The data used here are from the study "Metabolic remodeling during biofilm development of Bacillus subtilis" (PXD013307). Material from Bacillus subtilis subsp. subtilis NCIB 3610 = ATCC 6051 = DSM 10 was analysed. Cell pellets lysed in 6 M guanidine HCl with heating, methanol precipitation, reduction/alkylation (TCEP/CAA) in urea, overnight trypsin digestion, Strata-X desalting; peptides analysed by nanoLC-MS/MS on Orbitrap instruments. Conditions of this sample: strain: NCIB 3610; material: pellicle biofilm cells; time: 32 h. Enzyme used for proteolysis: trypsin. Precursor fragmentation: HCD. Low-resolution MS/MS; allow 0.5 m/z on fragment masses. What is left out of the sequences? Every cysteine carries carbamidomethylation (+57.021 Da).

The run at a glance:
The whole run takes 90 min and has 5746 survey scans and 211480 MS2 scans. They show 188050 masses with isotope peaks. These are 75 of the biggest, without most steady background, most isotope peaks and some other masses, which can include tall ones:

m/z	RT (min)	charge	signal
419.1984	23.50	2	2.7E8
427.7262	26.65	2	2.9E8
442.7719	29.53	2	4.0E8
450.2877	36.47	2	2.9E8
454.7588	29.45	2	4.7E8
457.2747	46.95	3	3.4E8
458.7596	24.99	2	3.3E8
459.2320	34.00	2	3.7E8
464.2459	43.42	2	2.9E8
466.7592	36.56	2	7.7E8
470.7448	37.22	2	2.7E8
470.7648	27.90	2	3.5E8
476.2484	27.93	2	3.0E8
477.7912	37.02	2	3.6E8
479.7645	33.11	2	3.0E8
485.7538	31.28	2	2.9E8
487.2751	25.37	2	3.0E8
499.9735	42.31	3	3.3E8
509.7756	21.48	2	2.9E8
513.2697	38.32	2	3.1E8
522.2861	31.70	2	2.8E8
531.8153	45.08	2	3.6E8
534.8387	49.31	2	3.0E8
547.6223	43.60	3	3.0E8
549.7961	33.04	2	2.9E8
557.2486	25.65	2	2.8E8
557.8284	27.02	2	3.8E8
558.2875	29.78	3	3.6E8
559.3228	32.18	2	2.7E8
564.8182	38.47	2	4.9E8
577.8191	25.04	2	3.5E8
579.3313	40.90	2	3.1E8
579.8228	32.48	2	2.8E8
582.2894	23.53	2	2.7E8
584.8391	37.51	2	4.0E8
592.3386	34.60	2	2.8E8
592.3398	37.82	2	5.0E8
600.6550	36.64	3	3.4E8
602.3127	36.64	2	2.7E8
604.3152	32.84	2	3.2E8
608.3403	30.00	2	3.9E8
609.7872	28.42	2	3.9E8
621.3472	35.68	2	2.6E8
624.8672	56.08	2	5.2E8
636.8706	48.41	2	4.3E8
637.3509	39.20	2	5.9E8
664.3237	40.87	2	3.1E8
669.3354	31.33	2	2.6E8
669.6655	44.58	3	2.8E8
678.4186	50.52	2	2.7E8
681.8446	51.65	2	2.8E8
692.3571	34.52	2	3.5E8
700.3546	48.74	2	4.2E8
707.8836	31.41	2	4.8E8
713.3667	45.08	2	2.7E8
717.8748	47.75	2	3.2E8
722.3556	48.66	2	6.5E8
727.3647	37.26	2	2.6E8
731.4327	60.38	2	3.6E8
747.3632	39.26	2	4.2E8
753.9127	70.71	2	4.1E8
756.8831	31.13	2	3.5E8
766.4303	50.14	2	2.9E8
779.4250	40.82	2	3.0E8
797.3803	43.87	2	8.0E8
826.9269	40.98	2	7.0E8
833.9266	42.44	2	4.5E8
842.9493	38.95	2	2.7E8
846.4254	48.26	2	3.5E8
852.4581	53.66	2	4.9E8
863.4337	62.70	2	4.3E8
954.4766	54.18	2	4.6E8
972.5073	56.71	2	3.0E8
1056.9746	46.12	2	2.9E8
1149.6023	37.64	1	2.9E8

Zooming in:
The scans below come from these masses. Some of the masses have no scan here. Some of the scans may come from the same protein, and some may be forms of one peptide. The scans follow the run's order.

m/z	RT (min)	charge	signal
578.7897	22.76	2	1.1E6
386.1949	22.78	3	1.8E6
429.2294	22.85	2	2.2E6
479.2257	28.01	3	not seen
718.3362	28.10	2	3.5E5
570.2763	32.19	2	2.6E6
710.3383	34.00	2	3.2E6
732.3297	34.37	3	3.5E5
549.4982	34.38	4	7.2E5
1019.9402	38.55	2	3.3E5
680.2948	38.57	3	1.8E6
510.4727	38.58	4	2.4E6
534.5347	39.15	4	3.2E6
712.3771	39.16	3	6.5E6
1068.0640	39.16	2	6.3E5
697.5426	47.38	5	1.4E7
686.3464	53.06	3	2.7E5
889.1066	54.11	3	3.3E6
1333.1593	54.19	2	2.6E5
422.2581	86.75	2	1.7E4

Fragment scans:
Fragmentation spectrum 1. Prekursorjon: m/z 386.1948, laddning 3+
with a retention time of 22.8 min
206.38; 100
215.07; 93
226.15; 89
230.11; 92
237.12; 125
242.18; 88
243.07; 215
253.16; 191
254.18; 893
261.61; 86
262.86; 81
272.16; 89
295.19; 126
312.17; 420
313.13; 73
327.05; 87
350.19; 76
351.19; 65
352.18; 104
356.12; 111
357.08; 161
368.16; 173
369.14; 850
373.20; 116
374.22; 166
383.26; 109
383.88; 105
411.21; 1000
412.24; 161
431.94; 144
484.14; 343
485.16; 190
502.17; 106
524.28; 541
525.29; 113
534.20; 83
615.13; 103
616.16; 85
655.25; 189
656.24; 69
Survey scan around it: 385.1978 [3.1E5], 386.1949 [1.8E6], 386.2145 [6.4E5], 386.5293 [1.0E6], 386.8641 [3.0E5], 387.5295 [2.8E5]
Ions assigned:
- 312.17: y2
- 411.21: y3
- 524.28: y4
- 262.86: y4^2
- 655.25: y5
- 502.17: b4
- 356.12: b3-H2O
- 357.08: b3-NH3
- 484.14: b4-H2O
- 412.24: y3 iso1
- 525.29: y4 iso1
- 656.24: y5 iso1
Candidate sequences:
- QMNQMIVHR | confident
Protein: Asparagine synthetase [glutamine-hydrolyzing] 1 (asnB, P54420)

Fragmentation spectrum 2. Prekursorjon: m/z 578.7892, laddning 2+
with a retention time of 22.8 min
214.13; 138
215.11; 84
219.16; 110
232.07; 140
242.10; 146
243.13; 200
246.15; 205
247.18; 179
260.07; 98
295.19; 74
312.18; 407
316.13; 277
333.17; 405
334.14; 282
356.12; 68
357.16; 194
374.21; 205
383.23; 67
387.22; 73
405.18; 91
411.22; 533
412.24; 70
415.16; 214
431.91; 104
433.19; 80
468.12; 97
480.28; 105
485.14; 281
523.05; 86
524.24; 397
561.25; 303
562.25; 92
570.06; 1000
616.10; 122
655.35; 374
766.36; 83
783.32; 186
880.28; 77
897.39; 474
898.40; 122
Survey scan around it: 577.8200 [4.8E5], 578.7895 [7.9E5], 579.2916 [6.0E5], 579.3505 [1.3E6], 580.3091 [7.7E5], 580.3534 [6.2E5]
The same neutral mass as scan 1, in a different charge state and at about the same time. Recurring here: scan 1's y2, y3, y4 and y5.
Ions assigned:
- 312.18: y2
- 411.22: y3
- 524.24: y4
- 655.35: y5
- 783.32: y6
- 897.39: y7
- 260.07: b2
- 374.21: b3
- 295.19: y2-NH3
- 766.36: y6-NH3
- 880.28: y7-NH3
- 242.10: b2-H2O
- 243.13: b2-NH3
- 356.12: b3-H2O
- 357.16: b3-NH3
- 485.14: b4-NH3
- 616.10: b5-NH3
- 232.07: a2
- 570.06: p-H2O^2
- 412.24: y3 iso1
- 898.40: y7 iso1
Candidate sequences:
- QMNQMIVHR | confident
Protein: Asparagine synthetase [glutamine-hydrolyzing] 1 (asnB, P54420)

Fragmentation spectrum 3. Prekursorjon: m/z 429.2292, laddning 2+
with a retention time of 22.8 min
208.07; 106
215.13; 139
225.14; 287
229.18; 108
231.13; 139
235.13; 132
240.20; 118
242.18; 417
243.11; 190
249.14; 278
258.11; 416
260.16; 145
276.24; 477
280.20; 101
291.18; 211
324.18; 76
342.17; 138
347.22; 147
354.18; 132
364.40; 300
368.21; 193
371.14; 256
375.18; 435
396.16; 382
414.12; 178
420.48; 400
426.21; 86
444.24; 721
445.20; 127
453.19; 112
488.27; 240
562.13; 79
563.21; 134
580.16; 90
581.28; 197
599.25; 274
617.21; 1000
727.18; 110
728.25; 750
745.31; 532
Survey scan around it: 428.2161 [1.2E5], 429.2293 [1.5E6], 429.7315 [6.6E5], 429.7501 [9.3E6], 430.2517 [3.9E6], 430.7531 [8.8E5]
Ions assigned:
- 260.16: y2
- 347.22: y3
- 444.24: y4
- 581.28: y5
- 291.18: y5^2
- 728.25: y6
- 414.12: b3
- 242.18: y2-H2O
- 426.21: y4-H2O
- 396.16: b3-H2O
- 580.16: b5-H2O
- 249.14: a2
- 420.48: p-H2O^2
- 445.20: y4 iso1
Candidate sequences:
- EFHPSLK | fairly confident
Protein: Asparagine synthetase [glutamine-hydrolyzing] 1 (asnB, P54420)

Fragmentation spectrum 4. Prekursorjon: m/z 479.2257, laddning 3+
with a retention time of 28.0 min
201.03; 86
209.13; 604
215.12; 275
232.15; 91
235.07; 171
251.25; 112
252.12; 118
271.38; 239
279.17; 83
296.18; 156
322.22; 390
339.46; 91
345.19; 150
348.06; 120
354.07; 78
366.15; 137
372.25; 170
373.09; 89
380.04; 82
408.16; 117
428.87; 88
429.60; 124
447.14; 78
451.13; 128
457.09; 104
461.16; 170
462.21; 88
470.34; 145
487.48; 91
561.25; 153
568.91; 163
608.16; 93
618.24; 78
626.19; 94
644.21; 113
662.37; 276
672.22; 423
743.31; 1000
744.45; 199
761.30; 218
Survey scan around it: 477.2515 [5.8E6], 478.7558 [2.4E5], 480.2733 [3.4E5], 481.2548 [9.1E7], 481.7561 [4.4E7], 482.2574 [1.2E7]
Ions assigned:
- 322.22: y2
- 672.22: y5
- 429.60: y7^2
- 487.48: y8^2
- 568.91: y9^2
Candidate sequences:
- DAIYDSVNVHM(ox)R | confident
Protein: Asparagine synthetase [glutamine-hydrolyzing] 1 (asnB, P54420)

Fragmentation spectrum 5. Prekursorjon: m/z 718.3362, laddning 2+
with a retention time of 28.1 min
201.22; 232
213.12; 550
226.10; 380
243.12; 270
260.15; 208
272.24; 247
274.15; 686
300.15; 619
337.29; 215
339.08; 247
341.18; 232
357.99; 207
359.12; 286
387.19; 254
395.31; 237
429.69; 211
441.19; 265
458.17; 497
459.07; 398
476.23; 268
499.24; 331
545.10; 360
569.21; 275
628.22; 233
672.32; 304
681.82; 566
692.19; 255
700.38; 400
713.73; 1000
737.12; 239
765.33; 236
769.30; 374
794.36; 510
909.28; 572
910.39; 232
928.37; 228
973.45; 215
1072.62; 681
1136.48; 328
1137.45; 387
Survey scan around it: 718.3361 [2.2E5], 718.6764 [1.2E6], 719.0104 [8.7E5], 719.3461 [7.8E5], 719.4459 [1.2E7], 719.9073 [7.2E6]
Same neutral mass as scan 4, at another charge and at about the same time. Shared peaks include scan 4's y5, y7^2 and y9^2.
Ions assigned:
- 672.32: y5
- 429.69: y7^2
- 973.45: y8
- 1136.48: y9
- 569.21: y9^2
- 300.15: b3
- 441.19: y3-H2O
- 272.24: a3
Candidate sequences:
- DAIYDSVNVHM(ox)R | fairly confident
Protein: Asparagine synthetase [glutamine-hydrolyzing] 1 (asnB, P54420)

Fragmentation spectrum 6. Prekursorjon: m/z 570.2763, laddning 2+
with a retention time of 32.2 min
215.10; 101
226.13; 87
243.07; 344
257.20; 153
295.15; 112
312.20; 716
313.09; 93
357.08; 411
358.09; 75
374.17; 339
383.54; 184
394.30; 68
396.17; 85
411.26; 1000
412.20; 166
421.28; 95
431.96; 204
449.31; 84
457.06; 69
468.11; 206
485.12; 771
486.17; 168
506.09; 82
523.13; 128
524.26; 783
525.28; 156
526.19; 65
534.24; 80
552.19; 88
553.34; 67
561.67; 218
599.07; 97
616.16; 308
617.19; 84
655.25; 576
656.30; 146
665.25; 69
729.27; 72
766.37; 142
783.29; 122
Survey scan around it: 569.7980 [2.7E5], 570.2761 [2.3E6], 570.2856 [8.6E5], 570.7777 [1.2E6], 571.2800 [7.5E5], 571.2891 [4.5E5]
Relative to scan 1, the neutral mass is about 17.02 Da lighter. Shared peaks include scan 1's y2, y3, y4 and y5. Moved by the same mass: scan 1's b4 to 485.12.
Ions assigned:
- 312.20: y2
- 411.26: y3
- 524.26: y4
- 655.25: y5
- 783.29: y6
- 449.31: y7^2
- 243.07: b2
- 357.08: b3
- 485.12: b4
- 616.16: b5
- 729.27: b6
- 295.15: y2-NH3
- 394.30: y3-NH3
- 766.37: y6-NH3
- 226.13: b2-NH3
- 468.11: b4-NH3
- 599.07: b5-NH3
- 215.10: a2
- 457.06: a4
- 358.09: b3 iso1
- 412.20: y3 iso1
- 486.17: b4 iso1
- 525.28: y4 iso1
- 617.19: b5 iso1
- 656.30: y5 iso1
Candidate sequences:
- (pyro)-QMNQMIVHR | confident
Protein: Asparagine synthetase [glutamine-hydrolyzing] 1 (asnB, P54420)

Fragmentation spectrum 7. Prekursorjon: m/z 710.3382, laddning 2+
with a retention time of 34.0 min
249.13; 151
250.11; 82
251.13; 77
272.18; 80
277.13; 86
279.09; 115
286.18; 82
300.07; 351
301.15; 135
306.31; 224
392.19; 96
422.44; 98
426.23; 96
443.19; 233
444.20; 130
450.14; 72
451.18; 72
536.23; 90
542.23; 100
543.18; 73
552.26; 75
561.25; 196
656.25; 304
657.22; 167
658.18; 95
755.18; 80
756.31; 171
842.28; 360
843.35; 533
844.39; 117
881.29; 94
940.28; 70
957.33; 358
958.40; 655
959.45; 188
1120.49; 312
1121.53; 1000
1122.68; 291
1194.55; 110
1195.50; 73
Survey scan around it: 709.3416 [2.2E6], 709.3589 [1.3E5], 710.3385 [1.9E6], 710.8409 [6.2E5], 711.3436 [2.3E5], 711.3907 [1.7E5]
Against scan 5, this peptide measures about 16.00 Da lighter. Recurring here: scan 5's b3. Shifted by that mass: scan 5's y5 to 656.25, y8 to 957.33, y9 to 1120.49.
Ions assigned:
- 443.19: y3
- 542.23: y4
- 656.25: y5
- 842.28: y7
- 957.33: y8
- 1120.49: y9
- 300.07: b3
- 940.28: y8-NH3
- 272.18: a3
- 561.25: y9^2 or b5-NH3
- 657.22: y5 iso1
Candidate sequences:
- DAIYDSVNVHMR | confident
Protein: Asparagine synthetase [glutamine-hydrolyzing] 1 (asnB, P54420)

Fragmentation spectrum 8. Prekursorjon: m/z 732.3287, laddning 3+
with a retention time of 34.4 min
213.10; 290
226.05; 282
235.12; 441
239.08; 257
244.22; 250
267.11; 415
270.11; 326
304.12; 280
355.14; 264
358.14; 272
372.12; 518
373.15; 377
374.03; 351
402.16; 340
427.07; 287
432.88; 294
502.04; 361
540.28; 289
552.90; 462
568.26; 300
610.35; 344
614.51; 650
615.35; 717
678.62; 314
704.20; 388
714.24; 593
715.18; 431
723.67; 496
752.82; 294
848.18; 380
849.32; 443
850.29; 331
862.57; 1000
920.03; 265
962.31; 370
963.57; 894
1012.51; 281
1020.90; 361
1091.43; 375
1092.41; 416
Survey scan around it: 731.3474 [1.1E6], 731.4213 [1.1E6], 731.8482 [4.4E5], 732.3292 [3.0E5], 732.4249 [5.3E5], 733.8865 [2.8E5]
Ions assigned:
- 552.90: y9^2
- 610.35: y10^2
- 752.82: y12^2
- 502.04: y12^3
- 862.57: y14^2
- 920.03: y15^2
- 963.57: y16^2
- 1020.90: y17^2
- 270.11: b3
- 1091.43: b10
Candidate sequences:
- GPDSDGYFHDEHVGFGFRR | fairly confident
Protein: Asparagine synthetase [glutamine-hydrolyzing] 1 (asnB, P54420)

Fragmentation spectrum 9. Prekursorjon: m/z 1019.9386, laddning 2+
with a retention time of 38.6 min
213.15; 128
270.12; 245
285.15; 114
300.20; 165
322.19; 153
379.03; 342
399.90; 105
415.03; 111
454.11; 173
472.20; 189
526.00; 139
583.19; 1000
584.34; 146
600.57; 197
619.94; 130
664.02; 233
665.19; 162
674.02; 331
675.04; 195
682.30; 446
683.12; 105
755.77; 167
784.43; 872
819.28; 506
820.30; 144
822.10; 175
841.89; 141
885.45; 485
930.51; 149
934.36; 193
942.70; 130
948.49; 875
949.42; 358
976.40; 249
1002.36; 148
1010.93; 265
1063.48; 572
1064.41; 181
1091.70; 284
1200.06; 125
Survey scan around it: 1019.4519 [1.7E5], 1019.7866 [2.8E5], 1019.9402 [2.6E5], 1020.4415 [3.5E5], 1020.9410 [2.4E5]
Compared with scan 8, the neutral mass is about 156.10 Da lighter. Shared peaks include that scan's b3. Moved by the same mass, divided by the ion's charge: that scan's y14^2 to 784.43 (y13^2 here), y15^2 to 841.89 (y14^2 here), y16^2 to 885.45 (y15^2 here).
Ions assigned:
- 322.19: y2
- 379.03: y3
- 583.19: y5
- 682.30: y6
- 819.28: y7
- 948.49: y8
- 1063.48: y9
- 755.77: y12^2
- 784.43: y13^2
- 841.89: y14^2
- 885.45: y15^2
- 270.12: b3
- 472.20: b5
- 976.40: b9
- 930.51: y8-H2O
- 454.11: b5-H2O
- 1010.93: p-H2O^2
- 584.34: y5 iso1
- 683.12: y6 iso1
- 820.30: y7 iso1
- 949.42: y8 iso1
- 1064.41: y9 iso1
Candidate sequences:
- GPDSDGYFHDEHVGFGFR | confident
Protein: Asparagine synthetase [glutamine-hydrolyzing] 1 (asnB, P54420)

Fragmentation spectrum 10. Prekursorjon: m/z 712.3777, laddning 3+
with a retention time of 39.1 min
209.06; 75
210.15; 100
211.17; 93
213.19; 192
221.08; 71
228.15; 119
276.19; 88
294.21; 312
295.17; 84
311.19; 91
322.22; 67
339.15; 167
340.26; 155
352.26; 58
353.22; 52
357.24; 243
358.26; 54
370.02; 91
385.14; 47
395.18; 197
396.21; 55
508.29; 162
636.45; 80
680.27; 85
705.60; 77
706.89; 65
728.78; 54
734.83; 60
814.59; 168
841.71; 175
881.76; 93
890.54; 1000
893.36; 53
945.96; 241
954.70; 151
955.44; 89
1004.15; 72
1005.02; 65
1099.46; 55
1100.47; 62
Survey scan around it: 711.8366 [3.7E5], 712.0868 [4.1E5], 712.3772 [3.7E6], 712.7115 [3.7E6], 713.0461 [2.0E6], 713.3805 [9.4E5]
Ions assigned:
- 294.21: y2
- 395.18: y3
- 508.29: y4
- 680.27: y6
- 705.60: y12^2
- 841.71: y15^2
- 954.70: y17^2
- 1004.15: y18^2
- 228.15: b2
- 357.24: b3
- 814.59: b15^2
- 276.19: y2-H2O
- 210.15: b2-H2O
- 339.15: b3-H2O
- 945.96: y17-NH3^2 or y17-H2O^2
- 358.26: b3 iso1
- 396.21: y3 iso1
Candidate sequences:
- KVEPGSQFTIRPDGDITFK | confident
Protein: Asparagine synthetase [glutamine-hydrolyzing] 1 (asnB, P54420)

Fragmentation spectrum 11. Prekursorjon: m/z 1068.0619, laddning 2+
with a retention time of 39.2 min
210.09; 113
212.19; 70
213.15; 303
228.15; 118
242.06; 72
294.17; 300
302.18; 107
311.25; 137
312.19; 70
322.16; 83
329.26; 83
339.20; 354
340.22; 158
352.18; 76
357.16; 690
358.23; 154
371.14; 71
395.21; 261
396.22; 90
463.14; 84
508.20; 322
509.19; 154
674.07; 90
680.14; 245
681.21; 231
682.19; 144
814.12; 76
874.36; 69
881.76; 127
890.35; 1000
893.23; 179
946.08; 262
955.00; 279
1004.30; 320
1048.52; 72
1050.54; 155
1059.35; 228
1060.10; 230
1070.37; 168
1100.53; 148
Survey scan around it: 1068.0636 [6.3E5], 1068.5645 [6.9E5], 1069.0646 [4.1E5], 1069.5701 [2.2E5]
The same neutral mass as scan 10, at another charge and at about the same time. The peaks in common include that scan's b2, b3, y2, y3, y4 and y18^2.
Ions assigned:
- 294.17: y2
- 395.21: y3
- 508.20: y4
- 1048.52: y9
- 890.35: y16^2
- 1004.30: y18^2
- 228.15: b2
- 357.16: b3
- 874.36: y8-H2O
- 210.09: b2-H2O
- 339.20: b3-H2O
- 329.26: a3
- 1059.35: p-H2O^2
- 358.23: b3 iso1
- 396.22: y3 iso1
Candidate sequences:
- KVEPGSQFTIRPDGDITFK | fairly confident
Protein: Asparagine synthetase [glutamine-hydrolyzing] 1 (asnB, P54420)

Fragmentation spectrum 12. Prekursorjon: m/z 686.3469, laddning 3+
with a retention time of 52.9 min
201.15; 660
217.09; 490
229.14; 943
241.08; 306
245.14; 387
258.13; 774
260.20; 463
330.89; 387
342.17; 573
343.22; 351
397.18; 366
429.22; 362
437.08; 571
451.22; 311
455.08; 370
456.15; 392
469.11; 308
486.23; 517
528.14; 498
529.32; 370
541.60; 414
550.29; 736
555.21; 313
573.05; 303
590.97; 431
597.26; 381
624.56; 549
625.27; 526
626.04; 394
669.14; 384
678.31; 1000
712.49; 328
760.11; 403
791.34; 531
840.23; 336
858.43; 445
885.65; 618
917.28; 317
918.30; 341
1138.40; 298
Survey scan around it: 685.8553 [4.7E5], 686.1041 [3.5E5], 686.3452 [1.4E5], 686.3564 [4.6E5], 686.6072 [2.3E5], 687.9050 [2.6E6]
Ions assigned: nothing assigned
Candidate sequences: no reliable match

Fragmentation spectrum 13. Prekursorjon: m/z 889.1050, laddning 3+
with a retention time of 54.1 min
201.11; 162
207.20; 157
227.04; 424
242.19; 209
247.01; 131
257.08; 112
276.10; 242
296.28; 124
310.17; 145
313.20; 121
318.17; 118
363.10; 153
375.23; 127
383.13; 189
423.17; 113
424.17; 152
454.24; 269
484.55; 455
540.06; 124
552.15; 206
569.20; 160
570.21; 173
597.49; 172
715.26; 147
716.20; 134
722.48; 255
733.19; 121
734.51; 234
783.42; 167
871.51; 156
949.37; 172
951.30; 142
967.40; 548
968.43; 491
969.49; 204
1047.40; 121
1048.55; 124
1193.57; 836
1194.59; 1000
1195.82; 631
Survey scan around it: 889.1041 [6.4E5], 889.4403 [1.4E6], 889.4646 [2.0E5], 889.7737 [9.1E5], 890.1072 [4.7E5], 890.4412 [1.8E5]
Ions assigned:
- 383.13: y3
- 454.24: y4
- 569.20: y5
- 783.42: y7
- 967.40: y9
- 484.55: y9^2
- 1193.57: y11
- 597.49: y11^2
- 1048.55: y18^2
- 201.11: b2
- 570.21: b5
- 733.19: b6
- 951.30: b8
- 949.37: y9-H2O
- 424.17: b4-H2O
- 715.26: b6-H2O
- 552.15: b5-H2O or y5-NH3
Candidate sequences:
- EALQQYMSFQFVPEPSTLDAHVK | fairly confident
Protein: Asparagine synthetase [glutamine-hydrolyzing] 1 (asnB, P54420)

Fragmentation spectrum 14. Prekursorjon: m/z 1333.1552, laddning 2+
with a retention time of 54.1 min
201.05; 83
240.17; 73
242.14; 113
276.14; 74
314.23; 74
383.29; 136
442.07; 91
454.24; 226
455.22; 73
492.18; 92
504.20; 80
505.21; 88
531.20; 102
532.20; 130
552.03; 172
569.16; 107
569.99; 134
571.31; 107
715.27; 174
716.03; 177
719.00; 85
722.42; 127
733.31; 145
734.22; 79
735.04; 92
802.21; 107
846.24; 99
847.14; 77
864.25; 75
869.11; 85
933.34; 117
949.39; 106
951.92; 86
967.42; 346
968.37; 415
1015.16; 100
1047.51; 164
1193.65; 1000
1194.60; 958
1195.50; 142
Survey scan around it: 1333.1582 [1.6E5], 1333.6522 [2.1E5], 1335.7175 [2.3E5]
The same neutral mass as scan 13, at another charge and at about the same time. Recurring here: scan 13's b2, b6, y3, y4, y5, y9 and y11.
Ions assigned:
- 383.29: y3
- 454.24: y4
- 569.16: y5
- 967.42: y9
- 1193.65: y11
- 201.05: b2
- 314.23: b3
- 442.07: b4
- 733.31: b6
- 864.25: b7
- 949.39: y9-H2O
- 715.27: b6-H2O
- 846.24: b7-H2O
- 933.34: b8-H2O
- 455.22: y4 iso1
- 734.22: b6 iso1
Candidate sequences:
- EALQQYMSFQFVPEPSTLDAHVK | confident
Protein: Asparagine synthetase [glutamine-hydrolyzing] 1 (asnB, P54420)

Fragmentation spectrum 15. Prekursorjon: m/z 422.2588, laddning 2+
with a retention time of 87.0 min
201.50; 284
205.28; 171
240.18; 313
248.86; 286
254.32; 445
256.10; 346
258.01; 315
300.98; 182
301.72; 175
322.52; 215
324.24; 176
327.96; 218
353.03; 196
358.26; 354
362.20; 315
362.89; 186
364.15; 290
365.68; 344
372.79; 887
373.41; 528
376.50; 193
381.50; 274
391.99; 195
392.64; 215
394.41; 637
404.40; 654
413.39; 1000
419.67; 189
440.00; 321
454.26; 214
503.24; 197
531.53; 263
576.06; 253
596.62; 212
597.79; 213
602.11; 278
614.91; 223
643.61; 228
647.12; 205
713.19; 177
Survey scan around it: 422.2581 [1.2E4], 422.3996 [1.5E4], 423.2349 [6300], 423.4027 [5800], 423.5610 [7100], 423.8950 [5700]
Ions assigned: nothing assigned
Candidate sequences: no confident match

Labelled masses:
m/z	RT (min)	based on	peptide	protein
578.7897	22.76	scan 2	QMNQMIVHR	asnB
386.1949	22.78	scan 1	QMNQMIVHR	asnB
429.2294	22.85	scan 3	EFHPSLK	asnB
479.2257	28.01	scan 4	DAIYDSVNVHM(ox)R	asnB
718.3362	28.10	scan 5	DAIYDSVNVHM(ox)R	asnB
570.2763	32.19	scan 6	(pyro)-QMNQMIVHR	asnB
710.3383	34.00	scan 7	DAIYDSVNVHMR	asnB
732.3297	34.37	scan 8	GPDSDGYFHDEHVGFGFRR	asnB
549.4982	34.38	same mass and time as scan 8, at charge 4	GPDSDGYFHDEHVGFGFRR	asnB
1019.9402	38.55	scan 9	GPDSDGYFHDEHVGFGFR	asnB
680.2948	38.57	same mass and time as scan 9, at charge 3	GPDSDGYFHDEHVGFGFR	asnB
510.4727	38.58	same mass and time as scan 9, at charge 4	GPDSDGYFHDEHVGFGFR	asnB
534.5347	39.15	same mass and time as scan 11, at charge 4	KVEPGSQFTIRPDGDITFK	asnB
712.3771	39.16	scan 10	KVEPGSQFTIRPDGDITFK	asnB
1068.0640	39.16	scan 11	KVEPGSQFTIRPDGDITFK	asnB
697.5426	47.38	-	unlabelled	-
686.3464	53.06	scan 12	unlabelled	-
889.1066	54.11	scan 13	EALQQYMSFQFVPEPSTLDAHVK	asnB
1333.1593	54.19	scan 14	EALQQYMSFQFVPEPSTLDAHVK	asnB
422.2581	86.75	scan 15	unlabelled	-

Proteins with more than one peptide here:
- Scans 1, 2, 3, 4, 5, 6, 7, 8, 9, 10, 11, 13 and 14: 7 peptides of Asparagine synthetase [glutamine-hydrolyzing] 1 (asnB, P54420). These scans cover residues 25-52, 179-220, 243-254 and 278-284 of its 632 residues.